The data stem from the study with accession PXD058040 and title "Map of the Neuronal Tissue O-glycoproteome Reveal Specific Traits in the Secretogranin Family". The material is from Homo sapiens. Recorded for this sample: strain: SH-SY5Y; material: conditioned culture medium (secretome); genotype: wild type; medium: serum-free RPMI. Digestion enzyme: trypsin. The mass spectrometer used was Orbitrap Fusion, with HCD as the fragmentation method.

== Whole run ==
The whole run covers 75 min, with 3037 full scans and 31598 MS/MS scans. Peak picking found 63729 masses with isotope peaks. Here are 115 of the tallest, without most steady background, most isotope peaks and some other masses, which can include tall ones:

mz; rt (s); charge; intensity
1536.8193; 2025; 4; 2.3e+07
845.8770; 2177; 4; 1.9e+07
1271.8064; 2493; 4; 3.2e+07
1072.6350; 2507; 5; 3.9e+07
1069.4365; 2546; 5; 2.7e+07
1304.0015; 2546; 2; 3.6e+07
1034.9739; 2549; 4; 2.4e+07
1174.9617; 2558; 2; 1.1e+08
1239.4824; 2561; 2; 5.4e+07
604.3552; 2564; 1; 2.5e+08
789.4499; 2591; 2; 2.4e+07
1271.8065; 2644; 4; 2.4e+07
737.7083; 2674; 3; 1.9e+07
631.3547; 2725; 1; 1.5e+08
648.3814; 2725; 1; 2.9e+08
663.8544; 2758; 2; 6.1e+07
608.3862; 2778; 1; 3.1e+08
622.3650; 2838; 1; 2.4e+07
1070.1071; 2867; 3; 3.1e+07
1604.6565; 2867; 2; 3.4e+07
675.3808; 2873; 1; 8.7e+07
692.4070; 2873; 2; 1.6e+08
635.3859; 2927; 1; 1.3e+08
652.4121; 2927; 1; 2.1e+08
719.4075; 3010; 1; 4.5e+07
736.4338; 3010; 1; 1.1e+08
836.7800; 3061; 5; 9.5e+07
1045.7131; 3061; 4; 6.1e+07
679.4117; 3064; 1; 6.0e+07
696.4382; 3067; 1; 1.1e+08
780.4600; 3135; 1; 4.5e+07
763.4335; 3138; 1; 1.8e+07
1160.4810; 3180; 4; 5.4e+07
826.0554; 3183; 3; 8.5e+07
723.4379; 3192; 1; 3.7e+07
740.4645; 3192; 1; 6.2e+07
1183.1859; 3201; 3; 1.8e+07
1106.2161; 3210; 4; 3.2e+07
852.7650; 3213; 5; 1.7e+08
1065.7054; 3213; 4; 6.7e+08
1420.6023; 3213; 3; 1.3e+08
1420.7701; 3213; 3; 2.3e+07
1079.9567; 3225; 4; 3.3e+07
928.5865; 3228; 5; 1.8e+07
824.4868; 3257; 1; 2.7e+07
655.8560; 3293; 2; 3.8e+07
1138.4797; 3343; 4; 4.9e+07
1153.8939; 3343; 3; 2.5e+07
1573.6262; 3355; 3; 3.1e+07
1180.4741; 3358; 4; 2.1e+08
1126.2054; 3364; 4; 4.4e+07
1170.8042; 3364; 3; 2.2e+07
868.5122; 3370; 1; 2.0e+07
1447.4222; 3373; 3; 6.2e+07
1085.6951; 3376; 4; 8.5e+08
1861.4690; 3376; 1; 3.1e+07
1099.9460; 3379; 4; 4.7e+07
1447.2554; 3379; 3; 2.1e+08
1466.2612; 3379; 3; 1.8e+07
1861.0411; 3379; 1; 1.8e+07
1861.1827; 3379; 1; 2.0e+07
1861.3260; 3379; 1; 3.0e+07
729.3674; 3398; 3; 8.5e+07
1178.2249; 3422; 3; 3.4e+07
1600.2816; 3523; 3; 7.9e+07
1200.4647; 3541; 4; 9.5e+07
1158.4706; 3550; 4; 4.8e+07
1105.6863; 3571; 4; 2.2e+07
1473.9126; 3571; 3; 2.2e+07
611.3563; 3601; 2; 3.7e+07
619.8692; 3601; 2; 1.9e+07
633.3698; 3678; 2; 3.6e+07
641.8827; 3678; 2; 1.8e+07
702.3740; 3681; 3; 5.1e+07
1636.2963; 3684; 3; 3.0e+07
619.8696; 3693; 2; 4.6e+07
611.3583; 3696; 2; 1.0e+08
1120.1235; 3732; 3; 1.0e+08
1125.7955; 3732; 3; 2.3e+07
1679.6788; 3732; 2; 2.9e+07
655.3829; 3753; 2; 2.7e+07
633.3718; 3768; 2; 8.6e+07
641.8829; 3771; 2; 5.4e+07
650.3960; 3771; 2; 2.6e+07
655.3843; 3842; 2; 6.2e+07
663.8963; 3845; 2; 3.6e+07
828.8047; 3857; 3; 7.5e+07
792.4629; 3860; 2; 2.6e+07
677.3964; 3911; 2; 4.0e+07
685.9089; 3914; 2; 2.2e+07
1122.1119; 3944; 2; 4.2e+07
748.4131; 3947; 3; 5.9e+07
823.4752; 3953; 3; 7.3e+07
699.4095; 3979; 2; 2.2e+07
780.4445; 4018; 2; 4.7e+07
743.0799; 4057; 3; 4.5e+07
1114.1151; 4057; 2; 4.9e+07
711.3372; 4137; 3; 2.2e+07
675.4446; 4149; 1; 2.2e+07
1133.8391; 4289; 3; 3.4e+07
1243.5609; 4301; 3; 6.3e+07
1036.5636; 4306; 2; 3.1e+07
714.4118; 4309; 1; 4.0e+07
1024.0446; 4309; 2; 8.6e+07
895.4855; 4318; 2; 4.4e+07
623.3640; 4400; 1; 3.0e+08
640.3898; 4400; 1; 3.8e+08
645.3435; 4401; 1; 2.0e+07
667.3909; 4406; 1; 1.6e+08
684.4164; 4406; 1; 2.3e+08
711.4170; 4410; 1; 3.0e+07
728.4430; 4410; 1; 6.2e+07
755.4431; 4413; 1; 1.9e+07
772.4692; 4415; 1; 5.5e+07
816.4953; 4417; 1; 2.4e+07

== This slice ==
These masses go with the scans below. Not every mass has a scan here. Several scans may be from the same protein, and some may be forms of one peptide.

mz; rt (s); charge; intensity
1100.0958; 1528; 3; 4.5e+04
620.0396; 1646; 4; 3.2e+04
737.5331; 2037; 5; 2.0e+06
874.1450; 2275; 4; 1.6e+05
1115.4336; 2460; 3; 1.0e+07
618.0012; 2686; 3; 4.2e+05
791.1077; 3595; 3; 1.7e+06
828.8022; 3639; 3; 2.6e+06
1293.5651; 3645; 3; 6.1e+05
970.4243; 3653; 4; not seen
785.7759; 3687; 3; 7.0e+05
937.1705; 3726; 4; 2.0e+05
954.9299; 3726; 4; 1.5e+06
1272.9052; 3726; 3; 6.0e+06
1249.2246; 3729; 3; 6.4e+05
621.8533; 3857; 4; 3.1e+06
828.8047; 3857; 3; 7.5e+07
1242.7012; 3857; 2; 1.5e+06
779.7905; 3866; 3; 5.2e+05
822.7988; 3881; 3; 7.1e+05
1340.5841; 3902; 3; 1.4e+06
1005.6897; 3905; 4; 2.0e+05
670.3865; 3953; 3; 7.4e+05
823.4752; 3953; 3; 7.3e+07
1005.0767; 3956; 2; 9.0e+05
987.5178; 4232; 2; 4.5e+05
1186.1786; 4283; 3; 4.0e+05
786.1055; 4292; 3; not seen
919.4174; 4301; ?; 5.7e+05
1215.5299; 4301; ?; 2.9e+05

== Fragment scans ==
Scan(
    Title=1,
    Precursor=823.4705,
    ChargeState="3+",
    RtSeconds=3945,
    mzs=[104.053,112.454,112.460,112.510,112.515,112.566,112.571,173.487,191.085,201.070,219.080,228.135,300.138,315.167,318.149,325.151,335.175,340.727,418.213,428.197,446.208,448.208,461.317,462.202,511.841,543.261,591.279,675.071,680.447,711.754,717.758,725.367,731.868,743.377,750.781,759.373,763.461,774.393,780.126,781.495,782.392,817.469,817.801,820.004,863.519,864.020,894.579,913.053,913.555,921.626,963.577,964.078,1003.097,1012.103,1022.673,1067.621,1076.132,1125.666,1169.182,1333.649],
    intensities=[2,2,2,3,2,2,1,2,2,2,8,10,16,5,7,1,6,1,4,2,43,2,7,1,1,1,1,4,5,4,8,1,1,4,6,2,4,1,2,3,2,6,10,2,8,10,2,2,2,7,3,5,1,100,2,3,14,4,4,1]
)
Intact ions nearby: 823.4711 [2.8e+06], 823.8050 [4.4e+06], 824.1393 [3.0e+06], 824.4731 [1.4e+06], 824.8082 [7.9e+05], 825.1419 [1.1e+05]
Fragment matches: 921.63: y8 | 461.32: y8++ | 1022.67: y9 +T | 511.84: y9++ | 763.46: y14++ | 820.00: y15++ +L | 863.52: y16++ +S | 913.05: y17++ +V | 963.58: y18++ +T | 1012.10: y19++ +P | 1076.13: y20++ +Q | 717.76: y20+++ | 1125.67: y21++ +V | 750.78: y21+++ | 1169.18: y22++ +S | 219.08: b2 +MS | 318.15: b3 +V | 446.21: b4 +Q | 543.26: b5 +P | 743.38: b7 +TV | 1333.65: b13 | 1003.10: y19-H2O++ | 1067.62: y20-NH3++ | 201.07: b2-H2O | 300.14: b3-H2O | 428.20: b4-H2O | 725.37: b7-H2O | 191.09: a2 | 418.21: a4 | 817.47: precursor-H2O+++ | 817.80: precursor-NH3+++ | 228.14: internal VQ | 315.17: internal SVQ | 104.05: immonium M | 864.02: y16++ isotope | 913.56: y17++ isotope | 964.08: y18++ isotope
ID: MSVQPTVSLGGFEITPPVVLRLK
Chance of being right: 99%

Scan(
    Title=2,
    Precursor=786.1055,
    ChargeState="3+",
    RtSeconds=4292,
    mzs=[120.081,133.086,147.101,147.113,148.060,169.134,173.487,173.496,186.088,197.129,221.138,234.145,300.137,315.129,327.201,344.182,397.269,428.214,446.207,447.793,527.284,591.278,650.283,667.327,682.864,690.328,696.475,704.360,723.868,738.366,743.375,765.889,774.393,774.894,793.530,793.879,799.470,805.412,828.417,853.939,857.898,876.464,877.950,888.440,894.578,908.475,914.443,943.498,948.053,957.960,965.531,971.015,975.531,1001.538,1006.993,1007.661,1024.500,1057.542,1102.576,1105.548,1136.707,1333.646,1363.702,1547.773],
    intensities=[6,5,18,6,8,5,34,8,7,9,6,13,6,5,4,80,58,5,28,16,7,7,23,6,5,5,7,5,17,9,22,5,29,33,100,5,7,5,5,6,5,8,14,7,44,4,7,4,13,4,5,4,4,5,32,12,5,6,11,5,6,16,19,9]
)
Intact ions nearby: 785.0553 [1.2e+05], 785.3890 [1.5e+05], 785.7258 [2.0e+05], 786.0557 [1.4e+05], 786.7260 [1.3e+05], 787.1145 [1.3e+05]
Fragment matches: 696.48: y6 | 793.53: y7 +P | 397.27: y7++ | 894.58: y8 +T | 447.79: y8++ | 1007.66: y9 +I | 1136.71: y10 +E | 799.47: y15++ | 948.05: y18++ +PTV | 344.18: internal EIT | 120.08: immonium F
ID: M[+15.9949]SVQPTVSLGGFEITPPVVLRL
Chance of being right: 45%
Other possibilities: MSVQP[+15.9949]TVSLGGFEITPPVVLRL [45%]
Same sequence; the site is what is uncertain.

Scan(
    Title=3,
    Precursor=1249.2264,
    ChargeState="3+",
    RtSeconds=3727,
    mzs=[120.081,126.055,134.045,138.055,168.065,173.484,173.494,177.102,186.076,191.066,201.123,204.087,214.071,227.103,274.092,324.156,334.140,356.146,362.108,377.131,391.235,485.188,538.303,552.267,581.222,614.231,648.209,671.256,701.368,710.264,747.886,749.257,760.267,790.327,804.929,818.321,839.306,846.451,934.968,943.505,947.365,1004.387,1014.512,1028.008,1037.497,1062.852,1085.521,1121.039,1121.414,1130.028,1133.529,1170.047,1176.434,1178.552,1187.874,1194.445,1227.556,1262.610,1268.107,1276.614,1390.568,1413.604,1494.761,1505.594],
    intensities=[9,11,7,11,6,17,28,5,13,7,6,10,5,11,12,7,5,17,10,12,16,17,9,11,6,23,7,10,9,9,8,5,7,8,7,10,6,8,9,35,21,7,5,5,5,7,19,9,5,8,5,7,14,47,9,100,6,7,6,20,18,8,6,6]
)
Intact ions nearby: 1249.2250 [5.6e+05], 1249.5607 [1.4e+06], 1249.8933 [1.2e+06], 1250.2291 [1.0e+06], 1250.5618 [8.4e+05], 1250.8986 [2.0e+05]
Fragment matches: 134.05: y1 +D | 191.07: y2 +G | 377.13: y4 +EG | 581.22: y6 +GF | 710.26: y7 +E | 839.31: y8 +E | 1194.45: y11 +PEE | 1390.57: y13 +PV | 1505.59: y14 +D | 391.24: b4 | 538.30: b5 +F | 701.37: b6 +Y | 943.51: b8 +NK | 1494.76: b13 | 747.89: b13++ | 934.97: b16++ +ITC[+57.0215] | 1028.01: b17++ +W | 1085.52: b18++ +D | 1121.04: b19++ +A | 1178.55: b20++ +D | 1276.61: b22++ +PV | 1176.43: y11-H2O | 177.10: b2-H2O | 1170.05: b20-NH3++ | 1268.11: b22-NH3++ | 227.10: internal PE | 324.16: internal PPE | 334.14: internal EGF | 356.15: internal PEE | 485.19: internal PEEE | 552.27: internal PPEID | 614.23: internal PEEEE | 671.26: internal PEEEEG | 120.08: immonium F
ID: PPPVFYNKPPEIDITC[+57.0215]WDADPVPEEEEGFEGGD
Chance of being right: 99%

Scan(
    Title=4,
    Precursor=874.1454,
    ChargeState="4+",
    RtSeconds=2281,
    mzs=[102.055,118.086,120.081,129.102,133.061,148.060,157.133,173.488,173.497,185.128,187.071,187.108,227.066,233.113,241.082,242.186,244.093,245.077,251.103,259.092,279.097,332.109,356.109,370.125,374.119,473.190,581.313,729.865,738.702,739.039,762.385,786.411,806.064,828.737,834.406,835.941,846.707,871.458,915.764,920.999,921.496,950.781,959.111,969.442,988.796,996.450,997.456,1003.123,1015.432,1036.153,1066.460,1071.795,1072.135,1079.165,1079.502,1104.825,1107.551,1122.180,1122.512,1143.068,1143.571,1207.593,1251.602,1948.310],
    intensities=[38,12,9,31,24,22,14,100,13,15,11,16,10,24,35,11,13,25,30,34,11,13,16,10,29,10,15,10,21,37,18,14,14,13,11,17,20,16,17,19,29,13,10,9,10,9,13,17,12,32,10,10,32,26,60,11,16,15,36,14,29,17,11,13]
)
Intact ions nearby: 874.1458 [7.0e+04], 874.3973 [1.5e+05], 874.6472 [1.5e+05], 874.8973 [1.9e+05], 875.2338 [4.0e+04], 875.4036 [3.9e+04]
Fragment matches: 118.09: y1 +V | 233.11: y2 +D | 242.19: b2 +LK | 729.87: b14++ | 786.41: b15++ +L | 835.94: b16++ +V | 871.46: b17++ +A | 581.31: b17+++ | 921.00: b18++ +V | 1107.55: b21++ +EED | 738.70: b21+++ | 1143.07: b22++ +A | 762.39: b22+++ | 1207.59: b23++ +E | 834.41: b24+++ +S | 915.76: b26+++ +ED | 473.19: y4-H2O | 332.11: internal SED | 356.11: internal EED-H2O | 374.12: internal EED | 102.06: immonium E | 739.04: b21+++ isotope | 921.50: b18++ isotope | 1143.57: b22++ isotope
ID: LKC[+57.0215]GSGPVHISGQHLVAVEEDAESEDEEEEDV
Chance of being right: 90%

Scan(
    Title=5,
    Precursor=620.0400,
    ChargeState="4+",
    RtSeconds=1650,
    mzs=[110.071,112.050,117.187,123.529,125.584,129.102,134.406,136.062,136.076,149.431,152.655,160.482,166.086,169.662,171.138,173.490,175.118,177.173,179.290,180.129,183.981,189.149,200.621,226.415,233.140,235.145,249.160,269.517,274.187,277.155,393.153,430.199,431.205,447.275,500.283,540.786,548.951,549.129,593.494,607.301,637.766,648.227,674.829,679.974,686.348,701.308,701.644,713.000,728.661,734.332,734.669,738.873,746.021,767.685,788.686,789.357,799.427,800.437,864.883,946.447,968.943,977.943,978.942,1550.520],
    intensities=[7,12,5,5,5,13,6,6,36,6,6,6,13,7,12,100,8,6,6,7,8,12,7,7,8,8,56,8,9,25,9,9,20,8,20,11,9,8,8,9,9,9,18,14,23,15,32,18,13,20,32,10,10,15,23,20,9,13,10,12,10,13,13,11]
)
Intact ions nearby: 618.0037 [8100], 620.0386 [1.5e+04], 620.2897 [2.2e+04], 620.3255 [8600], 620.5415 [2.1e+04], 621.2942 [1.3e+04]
Fragment matches: 175.12: y1 +R | 274.19: y2 +V | 500.28: y4 +PE | 686.35: y6 +GE | 799.43: y7 +L | 674.83: y12++ | 738.87: y13++ +K | 977.94: y17++ | 701.31: y18+++ +M[+15.9949] | 734.33: y19+++ +V | 788.69: y20+++ +Y | 277.16: b2 +LY | 968.94: y17-H2O++ | 249.16: a2 | 110.07: immonium H | 136.08: immonium Y | 701.64: y18+++ isotope | 734.67: y19+++ isotope
ID: LYVM[+15.9949]EM[+15.9949]SDKPGEHELGEPEVR
Chance of being right: 99%

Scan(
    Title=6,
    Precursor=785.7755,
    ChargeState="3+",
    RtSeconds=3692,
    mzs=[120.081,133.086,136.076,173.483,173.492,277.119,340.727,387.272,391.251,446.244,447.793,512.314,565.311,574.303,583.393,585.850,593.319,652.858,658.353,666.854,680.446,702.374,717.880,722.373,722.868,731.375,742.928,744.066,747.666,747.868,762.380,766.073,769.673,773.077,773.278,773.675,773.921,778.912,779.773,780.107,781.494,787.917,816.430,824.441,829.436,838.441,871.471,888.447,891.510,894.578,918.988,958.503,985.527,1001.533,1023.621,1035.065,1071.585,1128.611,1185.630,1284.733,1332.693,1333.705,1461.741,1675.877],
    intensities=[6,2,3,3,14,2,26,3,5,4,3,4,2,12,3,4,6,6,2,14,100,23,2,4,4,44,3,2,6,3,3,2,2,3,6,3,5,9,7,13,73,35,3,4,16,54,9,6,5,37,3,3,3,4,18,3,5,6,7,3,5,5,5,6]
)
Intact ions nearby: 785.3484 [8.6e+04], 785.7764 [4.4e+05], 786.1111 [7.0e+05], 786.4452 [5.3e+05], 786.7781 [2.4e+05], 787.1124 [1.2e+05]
Fragment matches: 387.27: y3 +VLR | 583.39: y5 +PV | 680.45: y6 +P | 340.73: y6++ | 781.49: y7 +T | 391.25: y7++ | 894.58: y8 +I | 447.79: y8++ | 1023.62: y9 +E | 512.31: y9++ | 585.85: y10++ +F | 1284.73: y12 +GG | 742.93: y14++ +SL | 891.51: y17++ +PTV | 446.24: b4 | 574.30: b5 +Q | 871.47: b8 +PTV | 958.50: b9 +S | 1071.59: b10 +L | 1128.61: b11 +G | 1185.63: b12 +G | 593.32: b12++ | 1332.69: b13 +F | 666.85: b13++ | 1461.74: b14 +E | 731.38: b14++ | 787.92: b15++ +I | 1675.88: b16 +T | 838.44: b16++ | 722.37: b14-H2O++ | 722.87: b14-NH3++ | 778.91: b15-H2O++ | 829.44: b16-H2O++ | 779.77: precursor-H2O+++ | 780.11: precursor-NH3+++ | 277.12: internal FE | 120.08: immonium F | 1333.71: b13 isotope
ID: KMSVQPTVSLGGFEITPPVVLR
Chance of being right: 99%

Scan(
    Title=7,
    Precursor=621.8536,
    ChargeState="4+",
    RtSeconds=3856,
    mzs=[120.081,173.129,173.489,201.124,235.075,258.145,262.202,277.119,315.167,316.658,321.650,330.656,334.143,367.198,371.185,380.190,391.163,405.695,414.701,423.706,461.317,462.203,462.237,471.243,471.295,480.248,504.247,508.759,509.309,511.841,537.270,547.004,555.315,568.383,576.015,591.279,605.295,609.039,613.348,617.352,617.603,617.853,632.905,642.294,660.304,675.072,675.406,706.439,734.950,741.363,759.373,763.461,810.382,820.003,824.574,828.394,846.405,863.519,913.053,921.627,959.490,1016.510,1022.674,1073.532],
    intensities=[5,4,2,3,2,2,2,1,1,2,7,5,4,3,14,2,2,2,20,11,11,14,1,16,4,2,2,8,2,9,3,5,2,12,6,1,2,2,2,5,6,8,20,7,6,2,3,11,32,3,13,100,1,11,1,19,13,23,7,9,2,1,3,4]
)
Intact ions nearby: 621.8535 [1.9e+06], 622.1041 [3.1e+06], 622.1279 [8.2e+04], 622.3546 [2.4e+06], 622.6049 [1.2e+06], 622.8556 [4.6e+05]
Relative to scan 1, this peptide measures about 16.00 Da heavier. The peaks in common include scan 1's y8, y8++, y9, y9++, y14++, y15++, y16++ and y17++. Moved by the same mass: that scan's b2 to 235.08, b3 to 334.14, b4 to 462.20, b7 to 759.37.
Fragment matches: 824.57: y7 | 921.63: y8 +P | 461.32: y8++ | 1022.67: y9 +T | 511.84: y9++ | 568.38: y10++ +I | 632.91: y11++ +E | 706.44: y12++ +F | 471.30: y12+++ | 734.95: y13++ +G | 763.46: y14++ +G | 509.31: y14+++ | 820.00: y15++ +L | 547.00: y15+++ | 863.52: y16++ +S | 576.02: y16+++ | 913.05: y17++ +V | 609.04: y17+++ | 675.07: y19+++ +PT | 235.08: b2 +M[+15.9949]S | 334.14: b3 +V | 462.20: b4 +Q | 660.30: b6 +PT | 759.37: b7 +V | 846.41: b8 +S | 959.49: b9 +L | 1016.51: b10 +G | 1073.53: b11 +G | 642.29: b6-H2O | 741.36: b7-H2O | 828.39: b8-H2O | 617.35: precursor-H2O++++ | 617.60: precursor-NH3++++ | 173.13: internal TV-CO | 201.12: internal TV | 258.15: internal SLG | 277.12: internal FE | 315.17: internal SVQ | 391.16: internal GGFE | 555.32: internal PTVSLG | 120.08: immonium F | 617.85: precursor-NH3++++ isotope | 675.41: y19+++ isotope
ID: M[+15.9949]SVQPTVSLGGFEITPPVVLRLK
Chance of being right: 99%

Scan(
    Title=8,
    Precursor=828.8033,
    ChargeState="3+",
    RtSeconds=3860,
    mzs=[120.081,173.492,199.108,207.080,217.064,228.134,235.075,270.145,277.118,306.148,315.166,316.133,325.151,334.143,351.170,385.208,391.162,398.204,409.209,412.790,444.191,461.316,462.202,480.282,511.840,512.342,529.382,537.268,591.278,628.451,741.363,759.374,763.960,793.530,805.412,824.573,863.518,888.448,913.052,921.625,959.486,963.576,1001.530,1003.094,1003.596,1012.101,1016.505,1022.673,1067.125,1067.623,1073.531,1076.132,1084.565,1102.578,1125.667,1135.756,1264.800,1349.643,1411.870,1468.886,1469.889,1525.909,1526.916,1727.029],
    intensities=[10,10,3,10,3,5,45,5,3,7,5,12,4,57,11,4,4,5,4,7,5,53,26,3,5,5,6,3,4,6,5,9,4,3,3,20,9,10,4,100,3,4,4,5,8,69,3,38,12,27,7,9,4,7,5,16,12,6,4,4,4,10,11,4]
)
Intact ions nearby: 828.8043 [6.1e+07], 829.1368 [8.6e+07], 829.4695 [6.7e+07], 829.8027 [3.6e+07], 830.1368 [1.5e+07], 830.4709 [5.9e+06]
The same neutral mass as scan 7, in a different charge state and at about the same time. Recurring here: scan 7's b11, y7, y8, y8++, y9, y9++, y16++ and y17++.
Fragment matches: 529.38: y4 | 628.45: y5 +V | 824.57: y7 +PV | 412.79: y7++ | 921.63: y8 +P | 461.32: y8++ | 1022.67: y9 +T | 511.84: y9++ | 1135.76: y10 +I | 1264.80: y11 +E | 1411.87: y12 +F | 1468.89: y13 +G | 1525.91: y14 +G | 863.52: y16++ +SL | 913.05: y17++ +V | 963.58: y18++ +T | 1012.10: y19++ +P | 1076.13: y20++ +Q | 1125.67: y21++ +V | 235.08: b2 +M[+15.9949]S | 334.14: b3 +V | 462.20: b4 +Q | 759.37: b7 +PTV | 959.49: b9 +SL | 1016.51: b10 +G | 1073.53: b11 +G | 1349.64: b13 +FE | 1003.09: y19-H2O++ | 1003.60: y19-NH3++ | 1067.13: y20-H2O++ | 1067.62: y20-NH3++ | 217.06: b2-H2O | 270.15: b3-CH4SO | 316.13: b3-H2O | 398.20: b4-CH4SO | 444.19: b4-H2O | 741.36: b7-H2O | 207.08: a2 | 306.15: a3 | 199.11: internal PT | 228.13: internal VQ | 277.12: internal FE | 315.17: internal SVQ | 385.21: internal PTVS | 391.16: internal GGFE | 120.08: immonium F | 512.34: y9++ isotope | 1469.89: y13 isotope | 1526.92: y14 isotope
ID: M[+15.9949]SVQPTVSLGGFEITPPVVLRLK
Chance of being right: 99%

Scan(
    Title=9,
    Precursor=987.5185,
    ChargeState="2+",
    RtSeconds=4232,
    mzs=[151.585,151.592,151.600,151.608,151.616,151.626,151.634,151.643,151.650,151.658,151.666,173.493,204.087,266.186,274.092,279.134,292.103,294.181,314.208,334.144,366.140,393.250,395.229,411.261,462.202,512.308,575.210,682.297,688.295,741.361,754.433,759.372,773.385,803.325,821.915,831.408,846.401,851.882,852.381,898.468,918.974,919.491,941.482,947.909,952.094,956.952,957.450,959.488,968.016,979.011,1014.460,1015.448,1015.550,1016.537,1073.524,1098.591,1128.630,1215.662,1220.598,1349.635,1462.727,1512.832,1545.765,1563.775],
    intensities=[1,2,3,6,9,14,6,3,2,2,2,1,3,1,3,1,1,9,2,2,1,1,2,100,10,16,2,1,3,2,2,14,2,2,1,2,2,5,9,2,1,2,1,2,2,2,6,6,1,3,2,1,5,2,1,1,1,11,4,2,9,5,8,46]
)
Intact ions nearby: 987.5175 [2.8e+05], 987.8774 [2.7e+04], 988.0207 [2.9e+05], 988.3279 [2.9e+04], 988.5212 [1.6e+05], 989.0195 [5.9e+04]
Against scan 7, this peptide measures about 510.36 Da lighter. Shared peaks include that scan's b3, b4, b7, b8, b9 and b11. Moved by the same mass: scan 7's y7 to 314.21 (y3 here), y8 to 411.26 (y4 here), y9 to 512.31 (y5 here).
Fragment matches: 314.21: y3 +PVV | 411.26: y4 +P | 512.31: y5 +T | 754.43: y7 +EI | 1015.55: y10 +GGF | 1128.63: y11 +L | 1215.66: y12 +S | 1512.83: y15 +PTV | 334.14: b3 +M[+15.9949]SV | 462.20: b4 +Q | 759.37: b7 +PTV | 846.40: b8 +S | 959.49: b9 +L | 1073.52: b11 +GG | 1220.60: b12 +F | 1349.64: b13 +E | 1462.73: b14 +I | 1563.78: b15 +T | 393.25: y4-H2O | 741.36: b7-H2O | 941.48: b9-H2O | 1545.77: b15-H2O | 979.01: precursor-NH3++ | 294.18: internal PPV | 395.23: internal TPPV
ID: M[+15.9949]SVQPTVSLGGFEITPPVV
Chance of being right: 99%

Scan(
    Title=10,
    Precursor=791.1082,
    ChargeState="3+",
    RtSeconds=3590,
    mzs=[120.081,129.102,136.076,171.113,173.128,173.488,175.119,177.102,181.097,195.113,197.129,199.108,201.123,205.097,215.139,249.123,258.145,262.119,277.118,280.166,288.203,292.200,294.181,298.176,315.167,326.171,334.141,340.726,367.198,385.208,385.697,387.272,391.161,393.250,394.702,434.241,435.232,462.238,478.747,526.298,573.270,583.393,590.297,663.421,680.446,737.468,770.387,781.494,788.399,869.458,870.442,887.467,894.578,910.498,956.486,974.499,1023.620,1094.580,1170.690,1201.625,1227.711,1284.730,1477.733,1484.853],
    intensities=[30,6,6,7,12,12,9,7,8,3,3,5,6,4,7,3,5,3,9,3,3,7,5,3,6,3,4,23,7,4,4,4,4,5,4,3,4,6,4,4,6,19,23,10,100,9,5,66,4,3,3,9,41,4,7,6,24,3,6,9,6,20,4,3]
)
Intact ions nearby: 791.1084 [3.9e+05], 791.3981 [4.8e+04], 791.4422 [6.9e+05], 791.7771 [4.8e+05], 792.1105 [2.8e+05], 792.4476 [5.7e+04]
Relative to scan 6, this peptide measures about 16.00 Da heavier. Recurring here: scan 6's y3, y5, y6, y6++, y7, y8, y9 and y12. Moved by the same mass: that scan's b4 to 462.24, b5 to 590.30, b8 to 887.47, b9 to 974.50, b12 to 1201.63.
Fragment matches: 175.12: y1 +R | 288.20: y2 +L | 387.27: y3 +V | 583.39: y5 +PV | 292.20: y5++ | 680.45: y6 +P | 340.73: y6++ | 781.49: y7 +T | 894.58: y8 +I | 1023.62: y9 +E | 1170.69: y10 +F | 1227.71: y11 +G | 1284.73: y12 +G | 1484.85: y14 +SL | 462.24: b4 | 590.30: b5 +Q | 788.40: b7 +PT | 394.70: b7++ | 887.47: b8 +V | 974.50: b9 +S | 1201.63: b12 +LGG | 1477.73: b14 +FE | 663.42: y6-NH3 | 526.30: b5-CH4SO | 573.27: b5-NH3 | 770.39: b7-H2O | 385.70: b7-H2O++ | 869.46: b8-H2O | 870.44: b8-NH3 | 435.23: b8-H2O++ | 910.50: b9-CH4SO | 956.49: b9-H2O | 478.75: b9-H2O++ | 434.24: a4 | 171.11: internal LG | 173.13: internal TV-CO | 177.10: internal GF-CO | 181.10: internal PT-H2O | 195.11: internal PP | 197.13: internal PV | 199.11: internal PT | 201.12: internal TV | 205.10: internal GF | 215.14: internal IT | 249.12: internal FE-CO | 258.15: internal SLG | 262.12: internal GGF | 277.12: internal FE | 280.17: internal PTV-H2O | 294.18: internal PPV | 298.18: internal PTV | 315.17: internal SVQ | 334.14: internal M[+15.9949]SV | 385.21: internal PTVS | 391.16: internal GGFE | 393.25: internal PPVV | 120.08: immonium F
ID: KM[+15.9949]SVQPTVSLGGFEITPPVVLR
Chance of being right: 99%

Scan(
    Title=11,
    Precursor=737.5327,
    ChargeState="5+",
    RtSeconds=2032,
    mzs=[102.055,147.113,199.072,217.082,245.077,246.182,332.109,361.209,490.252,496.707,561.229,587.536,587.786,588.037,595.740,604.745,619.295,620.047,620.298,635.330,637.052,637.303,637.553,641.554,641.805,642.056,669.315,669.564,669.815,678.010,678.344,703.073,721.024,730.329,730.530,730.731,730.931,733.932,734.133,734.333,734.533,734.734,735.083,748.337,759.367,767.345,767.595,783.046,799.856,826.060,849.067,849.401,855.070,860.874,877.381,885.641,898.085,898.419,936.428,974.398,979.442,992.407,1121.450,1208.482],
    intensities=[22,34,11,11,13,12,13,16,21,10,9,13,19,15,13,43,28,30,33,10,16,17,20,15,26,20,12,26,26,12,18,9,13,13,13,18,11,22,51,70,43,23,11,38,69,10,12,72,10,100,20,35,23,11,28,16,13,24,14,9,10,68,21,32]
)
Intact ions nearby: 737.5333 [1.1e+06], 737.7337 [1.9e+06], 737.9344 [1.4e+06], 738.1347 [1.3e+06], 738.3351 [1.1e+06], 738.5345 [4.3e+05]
Fragment matches: 147.11: y1 +K | 246.18: y2 +V | 361.21: y3 +D | 490.25: y4 +E | 619.30: y5 +E | 748.34: y6 +E | 877.38: y7 +E | 992.41: y8 +D | 496.71: y8++ | 1121.45: y9 +E | 561.23: y9++ | 1208.48: y10 +S | 604.75: y10++ | 678.01: b19+++ | 721.02: b20+++ +E | 759.37: b21+++ +D | 783.05: b22+++ +A | 826.06: b23+++ +E | 855.07: b24+++ +S | 898.09: b25+++ +E | 936.43: b26+++ +D | 979.44: b27+++ +E | 730.33: y6-H2O | 974.40: y8-H2O | 595.74: y10-H2O++ | 733.93: precursor-H2O^5 | 734.13: precursor-NH3^5 | 199.07: internal ES-H2O | 217.08: internal ES | 245.08: internal ED | 332.11: internal SED | 102.06: immonium E | 678.34: b19+++ isotope | 734.33: precursor-NH3^5 isotope | 734.53: precursor-NH3^5 2nd isotope | 734.73: precursor-NH3^5 3rd isotope | 898.42: b25+++ isotope
ID: LKC[+119.0041]GSGPVHISGQHLVAVEEDAESEDEEEEDVK
Chance of being right: 25%

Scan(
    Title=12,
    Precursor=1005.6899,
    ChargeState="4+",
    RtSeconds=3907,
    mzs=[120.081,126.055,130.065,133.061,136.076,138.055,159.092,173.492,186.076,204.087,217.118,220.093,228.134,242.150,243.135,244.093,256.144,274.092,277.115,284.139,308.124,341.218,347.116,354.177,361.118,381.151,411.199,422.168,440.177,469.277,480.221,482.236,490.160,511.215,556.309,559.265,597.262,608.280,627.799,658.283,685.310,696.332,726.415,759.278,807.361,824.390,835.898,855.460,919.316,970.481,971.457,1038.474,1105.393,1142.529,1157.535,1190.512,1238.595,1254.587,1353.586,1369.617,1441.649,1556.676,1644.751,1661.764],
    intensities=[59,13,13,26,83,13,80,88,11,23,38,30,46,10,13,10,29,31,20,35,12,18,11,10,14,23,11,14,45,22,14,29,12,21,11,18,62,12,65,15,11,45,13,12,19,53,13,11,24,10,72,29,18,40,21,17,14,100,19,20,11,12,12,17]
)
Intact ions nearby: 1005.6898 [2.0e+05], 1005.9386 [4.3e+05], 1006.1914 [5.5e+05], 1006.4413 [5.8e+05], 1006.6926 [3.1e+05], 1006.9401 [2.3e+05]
Fragment matches: 217.12: y2 +PT | 354.18: y3 +H | 411.20: y4 +G | 482.24: y5 +A | 597.26: y6 +D | 696.33: y7 +V | 824.39: y8 +Q | 971.46: y9 +F | 1157.54: y10 +W | 1254.59: y11 +P | 627.80: y11++ | 1369.62: y12 +D | 685.31: y12++ | 228.13: b2 +LN | 341.22: b3 +I | 469.28: b4 +Q | 556.31: b5 +S | 726.42: b7 +GL | 855.46: b8 +E | 970.48: b9 +D | 1142.53: b11 +GD | 1661.76: b16 | 807.36: y8-NH3 | 1238.60: b12-NH3 | 1644.75: b16-NH3 | 242.15: internal IQ | 243.14: internal LE | 244.09: internal QD | 256.14: internal PW-CO | 284.14: internal PW | 347.12: internal WC[+57.0215] | 361.12: internal C[+57.0215]AE | 381.15: internal DAGH | 490.16: internal C[+57.0215]AEE | 559.27: internal PWFQ | 120.08: immonium F | 136.08: immonium Y | 159.09: immonium W
ID: LNIQSGLEDGDLYDGAWC[+57.0215]AEEQDADPWFQVDAGHPT
Chance of being right: 99%

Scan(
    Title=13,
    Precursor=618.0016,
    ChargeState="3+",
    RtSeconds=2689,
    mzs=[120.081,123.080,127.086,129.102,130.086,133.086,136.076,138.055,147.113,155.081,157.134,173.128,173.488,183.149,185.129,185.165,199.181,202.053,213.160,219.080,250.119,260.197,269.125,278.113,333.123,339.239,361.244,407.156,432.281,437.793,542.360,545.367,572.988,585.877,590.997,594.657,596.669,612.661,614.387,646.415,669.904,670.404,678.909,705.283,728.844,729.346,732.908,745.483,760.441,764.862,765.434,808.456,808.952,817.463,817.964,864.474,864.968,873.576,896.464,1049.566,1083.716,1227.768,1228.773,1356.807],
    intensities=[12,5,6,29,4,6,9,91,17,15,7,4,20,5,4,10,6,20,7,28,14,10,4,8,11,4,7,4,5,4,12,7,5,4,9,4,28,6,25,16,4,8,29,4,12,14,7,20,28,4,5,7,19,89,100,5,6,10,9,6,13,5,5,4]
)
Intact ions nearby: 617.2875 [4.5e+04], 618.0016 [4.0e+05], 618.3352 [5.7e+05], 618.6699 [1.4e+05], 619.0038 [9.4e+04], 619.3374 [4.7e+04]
Fragment matches: 147.11: y1 +K | 260.20: y2 +L | 361.24: y3 +T | 432.28: y4 +A | 545.37: y5 +L | 646.42: y6 +T | 745.48: y7 +V | 873.58: y8 +K | 1083.72: y10 +PI | 542.36: y10++ | 585.88: y11++ +S | 1227.77: y12 +G | 614.39: y12++ | 1356.81: y13 +E | 678.91: y13++ | 760.44: y14++ +Y | 817.46: y15++ +N | 219.08: b2 +AM[+15.9949] | 333.12: b3 +N | 129.10: y1-H2O | 130.09: y1-NH3 | 669.90: y13-H2O++ | 808.46: y15-H2O++ | 808.95: y15-NH3++ | 155.08: b2-CH4SO | 269.13: b3-CH4SO | 705.28: b7-CH4SO | 596.67: precursor-CH4SO+++ | 157.13: internal LA-CO | 185.13: internal LA | 250.12: internal NY-CO | 278.11: internal NY | 339.24: internal PIK | 407.16: internal NYE | 136.08: immonium Y | 817.96: y15++ isotope | 1228.77: y12 isotope
ID: AM[+15.9949]NYEGSPIKVTLATLK
Chance of being right: 99%

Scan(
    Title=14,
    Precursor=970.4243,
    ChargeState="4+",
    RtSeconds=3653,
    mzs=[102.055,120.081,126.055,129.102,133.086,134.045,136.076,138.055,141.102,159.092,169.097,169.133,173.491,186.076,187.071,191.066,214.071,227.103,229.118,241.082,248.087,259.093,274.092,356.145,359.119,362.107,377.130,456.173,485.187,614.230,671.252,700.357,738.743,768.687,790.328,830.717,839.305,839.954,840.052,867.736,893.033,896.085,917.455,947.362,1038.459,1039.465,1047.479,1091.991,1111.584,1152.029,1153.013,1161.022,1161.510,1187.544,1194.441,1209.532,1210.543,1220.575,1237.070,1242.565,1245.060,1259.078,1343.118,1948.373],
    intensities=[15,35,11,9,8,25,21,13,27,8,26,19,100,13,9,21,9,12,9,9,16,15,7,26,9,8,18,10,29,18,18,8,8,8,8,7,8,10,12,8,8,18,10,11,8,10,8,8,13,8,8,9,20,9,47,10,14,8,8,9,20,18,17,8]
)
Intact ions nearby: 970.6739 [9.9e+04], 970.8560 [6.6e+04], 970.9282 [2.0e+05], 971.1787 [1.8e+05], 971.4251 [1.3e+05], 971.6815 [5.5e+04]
Fragment matches: 134.05: y1 +D | 191.07: y2 +G | 248.09: y3 +G | 377.13: y4 +E | 839.31: y8 | 1194.44: y11 +PEE | 169.10: b2 +AP | 1111.58: b10 | 1152.03: b19++ | 1187.54: b20++ +A | 1245.06: b21++ +D | 1343.12: b23++ +PV | 359.12: y4-H2O | 141.10: a2 | 356.15: internal PEE | 485.19: internal PEEE | 614.23: internal PEEEE | 671.25: internal PEEEEG | 102.06: immonium E | 120.08: immonium F | 136.08: immonium Y | 159.09: immonium W
ID: APPPVFYNKPPEIDITC[+119.0041]WDADPVPEEEEGFEGGD
Chance of being right: 35%

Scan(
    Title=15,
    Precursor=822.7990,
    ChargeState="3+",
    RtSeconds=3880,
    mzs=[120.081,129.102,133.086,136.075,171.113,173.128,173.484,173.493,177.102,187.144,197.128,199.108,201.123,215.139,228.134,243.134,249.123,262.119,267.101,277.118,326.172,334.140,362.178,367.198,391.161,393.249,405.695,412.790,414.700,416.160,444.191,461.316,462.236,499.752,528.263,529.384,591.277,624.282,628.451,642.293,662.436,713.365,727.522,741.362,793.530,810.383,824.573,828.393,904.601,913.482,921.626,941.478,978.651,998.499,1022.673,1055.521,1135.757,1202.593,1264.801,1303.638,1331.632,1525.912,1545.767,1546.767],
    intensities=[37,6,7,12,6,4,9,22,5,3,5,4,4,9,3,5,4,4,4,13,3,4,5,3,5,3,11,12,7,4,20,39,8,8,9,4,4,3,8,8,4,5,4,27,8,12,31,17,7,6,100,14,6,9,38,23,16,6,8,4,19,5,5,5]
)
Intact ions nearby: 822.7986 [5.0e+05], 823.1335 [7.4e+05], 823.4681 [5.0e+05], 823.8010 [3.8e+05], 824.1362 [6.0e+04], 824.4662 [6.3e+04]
Against scan 7, this peptide measures about 18.01 Da lighter. Recurring here: that scan's y7, y8, y8++ and y9. Moved by the same mass: that scan's b4 to 444.19, b6 to 642.29, b7 to 741.36, b8 to 828.39, b9 to 941.48.
Fragment matches: 529.38: y4 | 628.45: y5 +V | 727.52: y6 +V | 824.57: y7 +P | 412.79: y7++ | 921.63: y8 +P | 461.32: y8++ | 1022.67: y9 +T | 1135.76: y10 +I | 1264.80: y11 +E | 1525.91: y14 +GGF | 444.19: b4 | 642.29: b6 +PT | 741.36: b7 +V | 828.39: b8 +S | 941.48: b9 +L | 998.50: b10 +G | 1055.52: b11 +G | 1202.59: b12 +F | 1331.63: b13 +E | 1545.77: b15 +IT | 129.10: y1-H2O | 904.60: y8-NH3 | 624.28: b6-H2O | 810.38: b8-H2O | 713.37: a7 | 913.48: a9 | 1303.64: a13 | 171.11: internal LG | 173.13: internal TV-CO | 187.14: internal IT-CO | 197.13: internal PV | 199.11: internal PT | 201.12: internal TV | 215.14: internal IT | 228.13: internal VQ | 243.13: internal EI | 249.12: internal FE-CO | 262.12: internal GGF | 277.12: internal FE | 334.14: internal GFE | 391.16: internal GGFE | 393.25: internal PPVV | 662.44: internal PPVVLR | 120.08: immonium F | 1546.77: b15 isotope
ID: M[+15.9949]S[-18.0106]VQPTVSLGGFEITPPVVLRLK
Chance of being right: 50%
Other possibilities: M[+15.9949]SVQPT[-18.0106]VSLGGFEITPPVVLRLK [15%]; M[+15.9949]SVQPTVS[-18.0106]LGGFEITPPVVLRLK [10%]
Same sequence; the site is what is uncertain.

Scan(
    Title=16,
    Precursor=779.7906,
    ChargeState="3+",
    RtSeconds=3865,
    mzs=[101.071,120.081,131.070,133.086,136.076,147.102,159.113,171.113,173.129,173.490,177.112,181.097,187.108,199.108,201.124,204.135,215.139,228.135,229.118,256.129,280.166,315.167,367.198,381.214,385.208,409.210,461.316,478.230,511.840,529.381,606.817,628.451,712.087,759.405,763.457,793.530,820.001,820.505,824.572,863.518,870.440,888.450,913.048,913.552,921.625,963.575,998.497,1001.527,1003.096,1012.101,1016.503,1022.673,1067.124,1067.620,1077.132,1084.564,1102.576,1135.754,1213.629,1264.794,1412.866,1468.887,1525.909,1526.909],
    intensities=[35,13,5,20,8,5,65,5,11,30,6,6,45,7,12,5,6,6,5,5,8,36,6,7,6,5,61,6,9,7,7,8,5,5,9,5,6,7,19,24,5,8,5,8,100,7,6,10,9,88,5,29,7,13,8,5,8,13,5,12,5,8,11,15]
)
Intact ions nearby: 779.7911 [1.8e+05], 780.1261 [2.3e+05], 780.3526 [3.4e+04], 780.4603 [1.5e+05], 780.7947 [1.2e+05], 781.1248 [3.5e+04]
Compared with scan 1, the neutral mass is about 131.04 Da lighter. Recurring here: that scan's y9, y9++, y14++, y15++, y16++, y17++, y18++ and y19++. Moved by the same mass: that scan's b3 to 187.11 (b2 here), b4 to 315.17 (b3 here).
Fragment matches: 529.38: y4 | 628.45: y5 +V | 824.57: y7 +PV | 921.63: y8 +P | 461.32: y8++ | 1022.67: y9 +T | 511.84: y9++ | 1135.75: y10 +I | 1264.79: y11 +E | 1468.89: y13 +GF | 1525.91: y14 +G | 763.46: y14++ | 820.00: y15++ +L | 863.52: y16++ +S | 913.05: y17++ +V | 963.58: y18++ +T | 1012.10: y19++ +P | 187.11: b2 +SV | 315.17: b3 +Q | 1003.10: y19-H2O++ | 1067.12: y20-H2O++ | 1067.62: y20-NH3++ | 159.11: a2 | 171.11: internal LG | 173.13: internal TV-CO | 181.10: internal PT-H2O | 199.11: internal PT | 201.12: internal TV | 215.14: internal IT | 228.14: internal VQ | 385.21: internal PTVS | 101.07: immonium Q | 120.08: immonium F | 820.51: y15++ isotope | 913.55: y17++ isotope | 1526.91: y14 isotope
ID: SVQPTVSLGGFEITPPVVLRLK
Chance of being right: 99%

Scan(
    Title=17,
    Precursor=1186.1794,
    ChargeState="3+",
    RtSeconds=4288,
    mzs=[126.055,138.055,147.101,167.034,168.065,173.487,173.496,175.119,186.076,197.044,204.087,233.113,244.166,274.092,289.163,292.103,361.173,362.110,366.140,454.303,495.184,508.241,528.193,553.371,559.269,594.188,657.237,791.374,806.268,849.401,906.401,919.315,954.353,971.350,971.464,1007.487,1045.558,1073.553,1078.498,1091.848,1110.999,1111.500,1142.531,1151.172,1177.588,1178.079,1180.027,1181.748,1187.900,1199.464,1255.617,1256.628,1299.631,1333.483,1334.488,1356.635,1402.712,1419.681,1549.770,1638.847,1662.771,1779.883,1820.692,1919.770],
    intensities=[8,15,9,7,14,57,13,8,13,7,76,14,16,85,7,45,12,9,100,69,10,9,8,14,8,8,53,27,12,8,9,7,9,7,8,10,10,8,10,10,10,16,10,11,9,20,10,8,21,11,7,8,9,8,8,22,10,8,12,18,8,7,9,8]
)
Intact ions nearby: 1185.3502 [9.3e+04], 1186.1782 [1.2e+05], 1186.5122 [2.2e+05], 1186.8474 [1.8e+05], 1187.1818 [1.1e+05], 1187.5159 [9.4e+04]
Relative to scan 12, this peptide measures about 463.21 Da lighter. Shared peaks include that scan's b11. Moved by the same mass: that scan's y7 to 233.11 (y2 here), y8 to 361.17 (y3 here), y9 to 508.24 (y4 here), y11 to 791.37 (y6 here), y12 to 906.40 (y7 here).
Fragment matches: 233.11: y2 +VD | 361.17: y3 +Q | 508.24: y4 +F | 791.37: y6 +PW | 906.40: y7 +D | 1142.53: b11 | 1255.62: b12 +L | 1256.63: b12 isotope
ID: LNIQSGLEDGDLYDGAWC[+57.0215]AEEQDADPWFQVD
Chance of being right: 60%

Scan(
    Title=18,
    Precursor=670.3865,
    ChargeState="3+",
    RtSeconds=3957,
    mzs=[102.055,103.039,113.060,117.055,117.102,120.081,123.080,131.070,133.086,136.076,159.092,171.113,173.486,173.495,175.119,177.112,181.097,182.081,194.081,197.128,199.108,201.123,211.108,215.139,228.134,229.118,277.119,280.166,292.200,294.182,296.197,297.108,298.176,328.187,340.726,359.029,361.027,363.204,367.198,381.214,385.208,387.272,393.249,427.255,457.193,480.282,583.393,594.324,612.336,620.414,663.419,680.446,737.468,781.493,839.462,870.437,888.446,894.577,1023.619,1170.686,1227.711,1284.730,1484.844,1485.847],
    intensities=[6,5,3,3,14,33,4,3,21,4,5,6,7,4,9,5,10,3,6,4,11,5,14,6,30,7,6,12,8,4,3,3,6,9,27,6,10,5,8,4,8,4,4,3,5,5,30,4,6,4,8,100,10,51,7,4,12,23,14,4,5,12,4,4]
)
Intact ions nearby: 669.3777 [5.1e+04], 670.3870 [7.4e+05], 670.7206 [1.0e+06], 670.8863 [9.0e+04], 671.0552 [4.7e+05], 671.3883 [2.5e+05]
Relative to scan 6, this peptide measures about 346.17 Da lighter. Shared peaks include that scan's y3, y5, y6, y6++, y7, y8, y9 and y12. Moved by the same mass: scan 6's b5 to 228.13 (b2 here), b9 to 612.34 (b6 here), b12 to 839.46 (b9 here).
Fragment matches: 175.12: y1 +R | 387.27: y3 +VL | 583.39: y5 +PV | 292.20: y5++ | 680.45: y6 +P | 340.73: y6++ | 781.49: y7 +T | 894.58: y8 +I | 1023.62: y9 +E | 1170.69: y10 +F | 1227.71: y11 +G | 1284.73: y12 +G | 1484.84: y14 +SL | 228.13: b2 +VQ | 612.34: b6 | 839.46: b9 +LGG | 663.42: y6-NH3 | 211.11: b2-NH3 | 594.32: b6-H2O | 171.11: internal LG | 181.10: internal PT-H2O | 197.13: internal PV | 199.11: internal PT | 201.12: internal TV | 215.14: internal IT | 277.12: internal FE | 280.17: internal PTV-H2O | 294.18: internal PPV | 296.20: internal PVV | 298.18: internal PTV | 385.21: internal PTVS | 393.25: internal PPVV | 102.06: immonium E | 120.08: immonium F | 1485.85: y14 isotope
ID: VQPTVSLGGFEITPPVVLR
Chance of being right: 99%

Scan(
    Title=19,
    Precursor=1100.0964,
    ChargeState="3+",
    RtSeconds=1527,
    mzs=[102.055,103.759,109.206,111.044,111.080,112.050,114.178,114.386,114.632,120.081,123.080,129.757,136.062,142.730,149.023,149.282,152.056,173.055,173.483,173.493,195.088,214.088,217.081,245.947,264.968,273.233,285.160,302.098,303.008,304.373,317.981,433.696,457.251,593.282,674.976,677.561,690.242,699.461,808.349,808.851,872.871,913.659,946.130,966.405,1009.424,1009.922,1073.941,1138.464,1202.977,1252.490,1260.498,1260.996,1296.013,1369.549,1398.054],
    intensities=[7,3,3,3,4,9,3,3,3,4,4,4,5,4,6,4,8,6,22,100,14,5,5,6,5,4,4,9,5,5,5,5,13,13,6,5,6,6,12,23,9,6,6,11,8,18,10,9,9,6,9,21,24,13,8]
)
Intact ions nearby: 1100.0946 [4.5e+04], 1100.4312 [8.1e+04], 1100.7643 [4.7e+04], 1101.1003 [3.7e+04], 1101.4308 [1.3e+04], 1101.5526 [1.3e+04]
Fragment matches: 457.25: y5 | 593.28: y11++ | 808.35: y15++ | 872.87: y16++ +E | 1009.42: y19++ +SGE | 1073.94: y20++ +E | 1138.46: y21++ +E | 1202.98: y22++ +E | 1260.50: y23++ +D | 1296.01: y24++ +A | 1369.55: y25++ +F | 1398.05: y26++ +G | 173.06: b2 +DG | 302.10: b3 +E | 690.24: b7-H2O | 102.06: immonium E | 120.08: immonium F | 808.85: y15++ isotope | 1009.92: y19++ isotope | 1261.00: y23++ isotope
ID: DGESDGFADEEESGEEGEEDQEEGREPGAGR
Chance of being right: 90%

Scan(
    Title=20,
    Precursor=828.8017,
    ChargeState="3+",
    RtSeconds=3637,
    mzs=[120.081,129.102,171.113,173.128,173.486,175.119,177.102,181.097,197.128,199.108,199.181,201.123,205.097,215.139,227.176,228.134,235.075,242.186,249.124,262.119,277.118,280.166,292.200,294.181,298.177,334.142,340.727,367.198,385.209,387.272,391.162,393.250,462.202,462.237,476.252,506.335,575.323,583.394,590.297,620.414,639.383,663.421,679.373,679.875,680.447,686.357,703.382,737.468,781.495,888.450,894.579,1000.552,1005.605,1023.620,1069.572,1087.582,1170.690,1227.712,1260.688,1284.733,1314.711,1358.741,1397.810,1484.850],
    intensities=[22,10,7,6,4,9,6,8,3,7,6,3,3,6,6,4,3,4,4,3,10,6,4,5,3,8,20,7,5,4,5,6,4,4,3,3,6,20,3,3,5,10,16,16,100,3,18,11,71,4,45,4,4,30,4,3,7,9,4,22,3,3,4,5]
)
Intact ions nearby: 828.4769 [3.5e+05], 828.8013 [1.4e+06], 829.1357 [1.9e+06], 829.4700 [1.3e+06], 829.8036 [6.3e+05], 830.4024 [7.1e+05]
Against scan 10, this peptide measures about 113.08 Da heavier. The peaks in common include that scan's y6++, y7, y8, y9, y10, y11, y12 and y14. Moved by the same mass: that scan's b4 to 575.32 (b5 here), b5 to 703.38 (b6 here), b8 to 1000.55 (b9 here), b9 to 1087.58 (b10 here), b12 to 1314.71 (b13 here).
Fragment matches: 175.12: y1 +R | 387.27: y3 +VL | 583.39: y5 +PV | 292.20: y5++ | 680.45: y6 +P | 340.73: y6++ | 781.50: y7 +T | 894.58: y8 +I | 1023.62: y9 +E | 1170.69: y10 +F | 1227.71: y11 +G | 1284.73: y12 +G | 1397.81: y13 +L | 1484.85: y14 +S | 242.19: b2 +LK | 476.25: b4 +M[+15.9949]S | 575.32: b5 +V | 703.38: b6 +Q | 1000.55: b9 +PTV | 1087.58: b10 +S | 1314.71: b13 +LGG | 663.42: y6-NH3 | 1005.61: y9-H2O | 639.38: b6-CH4SO | 686.36: b6-NH3 | 1069.57: b10-H2O | 171.11: internal LG | 173.13: internal TV-CO | 177.10: internal GF-CO | 181.10: internal PT-H2O | 197.13: internal PV | 199.11: internal PT | 201.12: internal TV | 205.10: internal GF | 215.14: internal IT | 228.13: internal VQ | 235.08: internal M[+15.9949]S | 249.12: internal FE-CO | 262.12: internal GGF | 277.12: internal FE | 280.17: internal PTV-H2O | 294.18: internal PPV | 298.18: internal PTV | 334.14: internal M[+15.9949]SV | 385.21: internal PTVS | 391.16: internal GGFE | 393.25: internal PPVV | 462.20: internal M[+15.9949]SVQ | 462.24: internal KM[+15.9949]SV | 506.34: internal PPVVL | 120.08: immonium F
ID: LKM[+15.9949]SVQPTVSLGGFEITPPVVLR
Chance of being right: 99%

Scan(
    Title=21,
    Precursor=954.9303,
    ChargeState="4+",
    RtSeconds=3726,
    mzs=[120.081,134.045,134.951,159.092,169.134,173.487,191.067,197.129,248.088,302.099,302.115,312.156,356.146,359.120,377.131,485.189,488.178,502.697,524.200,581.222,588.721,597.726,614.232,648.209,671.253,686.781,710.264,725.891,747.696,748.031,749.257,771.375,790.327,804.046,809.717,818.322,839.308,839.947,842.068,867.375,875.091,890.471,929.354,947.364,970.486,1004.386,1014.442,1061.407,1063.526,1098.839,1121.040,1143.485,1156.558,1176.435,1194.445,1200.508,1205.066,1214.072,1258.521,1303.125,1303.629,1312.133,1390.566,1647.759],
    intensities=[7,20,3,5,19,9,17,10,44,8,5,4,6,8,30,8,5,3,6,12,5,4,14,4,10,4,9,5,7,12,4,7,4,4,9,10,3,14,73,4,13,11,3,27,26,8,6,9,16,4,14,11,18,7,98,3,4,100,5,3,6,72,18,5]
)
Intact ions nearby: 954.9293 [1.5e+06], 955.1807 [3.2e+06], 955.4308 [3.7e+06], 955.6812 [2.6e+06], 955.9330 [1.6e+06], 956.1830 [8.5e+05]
Relative to scan 3, this peptide measures about 71.03 Da heavier. Shared peaks include that scan's y1, y2, y4, y6, y7, y8, y11 and y13. Shifted by that mass, divided by the ion's charge: that scan's b16++ to 970.49 (b17++ here), b17++ to 1063.53 (b18++ here), b18++ to 1121.04 (b19++ here), b19++ to 1156.56 (b20++ here), b20++ to 1214.07 (b21++ here).
Fragment matches: 134.05: y1 +D | 191.07: y2 +G | 248.09: y3 +G | 377.13: y4 +E | 524.20: y5 +F | 581.22: y6 +G | 710.26: y7 +E | 839.31: y8 +E | 1194.45: y11 +PEE | 1390.57: y13 +PV | 725.89: b13++ | 839.95: b15++ +DI | 890.47: b16++ +T | 970.49: b17++ +C[+57.0215] | 1063.53: b18++ +W | 1121.04: b19++ +D | 1156.56: b20++ +A | 1214.07: b21++ +D | 1312.13: b23++ +PV | 359.12: y4-H2O | 1176.44: y11-H2O | 1205.07: b21-H2O++ | 1303.13: b23-H2O++ | 1303.63: b23-NH3++ | 169.13: internal PV-CO | 197.13: internal PV | 302.10: internal DAD | 302.12: internal WD | 312.16: internal DPV | 356.15: internal PEE | 485.19: internal PEEE | 488.18: internal WDAD | 614.23: internal PEEEE | 671.25: internal PEEEEG | 120.08: immonium F | 159.09: immonium W
ID: APPPVFYNKPPEIDITC[+57.0215]WDADPVPEEEEGFEGGD
Chance of being right: 99%

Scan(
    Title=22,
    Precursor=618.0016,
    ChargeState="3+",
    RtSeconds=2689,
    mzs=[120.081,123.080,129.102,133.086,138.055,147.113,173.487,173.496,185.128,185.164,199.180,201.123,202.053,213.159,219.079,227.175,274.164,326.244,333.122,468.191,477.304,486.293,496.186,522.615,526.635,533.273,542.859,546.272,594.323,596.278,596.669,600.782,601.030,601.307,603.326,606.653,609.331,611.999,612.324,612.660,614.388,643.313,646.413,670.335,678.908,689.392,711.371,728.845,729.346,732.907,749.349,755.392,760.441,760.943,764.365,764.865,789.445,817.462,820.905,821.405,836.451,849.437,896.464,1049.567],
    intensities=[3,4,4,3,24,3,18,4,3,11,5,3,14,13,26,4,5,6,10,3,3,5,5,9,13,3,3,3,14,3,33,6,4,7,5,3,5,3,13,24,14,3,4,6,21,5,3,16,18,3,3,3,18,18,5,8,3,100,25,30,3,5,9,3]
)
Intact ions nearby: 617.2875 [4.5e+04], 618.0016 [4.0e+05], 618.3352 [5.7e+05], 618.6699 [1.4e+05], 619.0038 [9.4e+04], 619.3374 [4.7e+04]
Same precursor as scan 13 and at about the same time. Recurring here: that scan's b2, b3, y1, y6, y12++, y13++, y14++ and y15++.
Fragment matches: 147.11: y1 +K | 646.41: y6 | 614.39: y12++ | 678.91: y13++ +E | 760.44: y14++ +Y | 817.46: y15++ +N | 594.32: y16+++ +M[+15.9949] | 219.08: b2 +AM[+15.9949] | 333.12: b3 +N | 496.19: b4 +Y | 129.10: y1-H2O | 468.19: a4 | 596.67: precursor-CH4SO+++ | 612.00: precursor-H2O+++ | 612.32: precursor-NH3+++ | 612.66: precursor-NH3+++ isotope | 760.94: y14++ isotope
ID: AM[+15.9949]NYEGSPIKVTLATLK
Chance of being right: 85%

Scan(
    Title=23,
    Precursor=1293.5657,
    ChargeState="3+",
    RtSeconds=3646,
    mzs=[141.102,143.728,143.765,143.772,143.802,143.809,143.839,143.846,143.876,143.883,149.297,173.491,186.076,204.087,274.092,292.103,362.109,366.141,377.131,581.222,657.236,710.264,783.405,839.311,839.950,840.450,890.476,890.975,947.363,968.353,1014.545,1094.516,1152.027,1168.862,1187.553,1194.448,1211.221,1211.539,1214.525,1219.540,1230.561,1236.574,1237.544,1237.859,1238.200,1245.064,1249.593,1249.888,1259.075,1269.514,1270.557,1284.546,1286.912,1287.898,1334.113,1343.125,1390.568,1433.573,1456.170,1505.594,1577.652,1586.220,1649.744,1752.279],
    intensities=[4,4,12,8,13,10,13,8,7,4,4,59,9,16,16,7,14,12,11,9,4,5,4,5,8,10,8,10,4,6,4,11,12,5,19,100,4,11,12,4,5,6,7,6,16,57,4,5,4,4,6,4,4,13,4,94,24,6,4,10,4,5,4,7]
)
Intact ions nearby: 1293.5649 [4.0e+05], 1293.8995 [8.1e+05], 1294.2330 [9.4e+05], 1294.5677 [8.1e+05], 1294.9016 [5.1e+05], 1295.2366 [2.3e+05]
Fragment matches: 377.13: y4 | 581.22: y6 +GF | 710.26: y7 +E | 839.31: y8 +E | 968.35: y9 +E | 1194.45: y11 +PE | 1390.57: y13 +PV | 1505.59: y14 +D | 1237.54: y32+++ | 1014.55: b9 | 783.41: b14++ | 839.95: b15++ +I | 890.48: b16++ +T | 1094.52: b18++ +C[+119.0041]W | 1152.03: b19++ +D | 1187.55: b20++ +A | 1245.06: b21++ +D | 1343.13: b23++ +PV | 1456.17: b25++ +PE | 1649.74: b28++ +EEE | 1334.11: b23-H2O++ | 141.10: a2 | 1287.90: precursor-NH3+++ | 840.45: b15++ isotope | 890.98: b16++ isotope
ID: APPPVFYNKPPEIDITC[+119.0041]WDADPVPEEEEGFEGGD
Chance of being right: 40%

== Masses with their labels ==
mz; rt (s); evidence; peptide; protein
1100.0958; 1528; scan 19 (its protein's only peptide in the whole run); DGESDGFADEEESGEEGEEDQEEGREPGAGR; NES (rests on one peptide)
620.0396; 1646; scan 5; LYVM[+15.9949]EM[+15.9949]SDKPGEHELGEPEVR; CPXM1
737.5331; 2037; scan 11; LKC[+119.0041]GSGPVHISGQHLVAVEEDAESEDEEEEDVK (only a guess); NPM1, if the peptide is right
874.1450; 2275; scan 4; LKC[+57.0215]GSGPVHISGQHLVAVEEDAESEDEEEEDV; NPM1
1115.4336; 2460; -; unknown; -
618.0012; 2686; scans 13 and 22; AM[+15.9949]NYEGSPIKVTLATLK; NPM1
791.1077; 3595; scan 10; KM[+15.9949]SVQPTVSLGGFEITPPVVLR; NPM1
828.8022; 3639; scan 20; LKM[+15.9949]SVQPTVSLGGFEITPPVVLR; NPM1
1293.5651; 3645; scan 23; APPPVFYNKPPEIDITC[+119.0041]WDADPVPEEEEGFEGGD (only a guess); DBN1, if the peptide is right
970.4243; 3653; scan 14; APPPVFYNKPPEIDITC[+119.0041]WDADPVPEEEEGFEGGD (only a guess); DBN1, if the peptide is right
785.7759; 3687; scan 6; KMSVQPTVSLGGFEITPPVVLR; NPM1
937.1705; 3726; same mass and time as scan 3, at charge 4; PPPVFYNKPPEIDITC[+57.0215]WDADPVPEEEEGFEGGD; DBN1
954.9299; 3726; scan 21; APPPVFYNKPPEIDITC[+57.0215]WDADPVPEEEEGFEGGD; DBN1
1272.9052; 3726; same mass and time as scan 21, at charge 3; APPPVFYNKPPEIDITC[+57.0215]WDADPVPEEEEGFEGGD; DBN1
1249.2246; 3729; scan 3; PPPVFYNKPPEIDITC[+57.0215]WDADPVPEEEEGFEGGD; DBN1
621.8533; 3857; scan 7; M[+15.9949]SVQPTVSLGGFEITPPVVLRLK; NPM1
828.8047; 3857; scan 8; M[+15.9949]SVQPTVSLGGFEITPPVVLRLK; NPM1
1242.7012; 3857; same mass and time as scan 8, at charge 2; M[+15.9949]SVQPTVSLGGFEITPPVVLRLK; NPM1
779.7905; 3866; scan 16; SVQPTVSLGGFEITPPVVLRLK; NPM1
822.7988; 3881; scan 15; M[+15.9949]S[-18.0106]VQPTVSLGGFEITPPVVLRLK (uncertain); NPM1, if the peptide is right
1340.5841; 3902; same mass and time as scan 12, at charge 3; LNIQSGLEDGDLYDGAWC[+57.0215]AEEQDADPWFQVDAGHPT; CPXM1
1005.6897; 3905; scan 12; LNIQSGLEDGDLYDGAWC[+57.0215]AEEQDADPWFQVDAGHPT; CPXM1
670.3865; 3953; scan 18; VQPTVSLGGFEITPPVVLR; NPM1
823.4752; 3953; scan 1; MSVQPTVSLGGFEITPPVVLRLK; NPM1
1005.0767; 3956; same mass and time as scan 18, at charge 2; VQPTVSLGGFEITPPVVLR; NPM1
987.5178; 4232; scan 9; M[+15.9949]SVQPTVSLGGFEITPPVV; NPM1
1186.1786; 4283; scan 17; LNIQSGLEDGDLYDGAWC[+57.0215]AEEQDADPWFQVD (uncertain); CPXM1, if the peptide is right
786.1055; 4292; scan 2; M[+15.9949]SVQPTVSLGGFEITPPVVLRL (site uncertain); NPM1
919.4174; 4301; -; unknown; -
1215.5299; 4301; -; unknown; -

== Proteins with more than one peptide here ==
- Scans 1, 2, 4, 6, 7, 8, 9, 10, 13, 16, 18, 20 and 22: 9 peptides of Nucleophosmin (NPM1, P06748). These scans cover residues 64-133 of its 294 residues. Scans 11 and 15 may belong here too.
- Scans 3 and 21: 2 peptides of Drebrin (DBN1, Q16643). These scans cover residues 616-649 of its 649 residues. Scans 14 and 23 may belong here too.
- Scans 5 and 12: 2 peptides of Probable carboxypeptidase X1 (CPXM1, Q96SM3). These scans cover residues 147-182 and 334-354 of its 734 residues. Scan 17 may belong here too.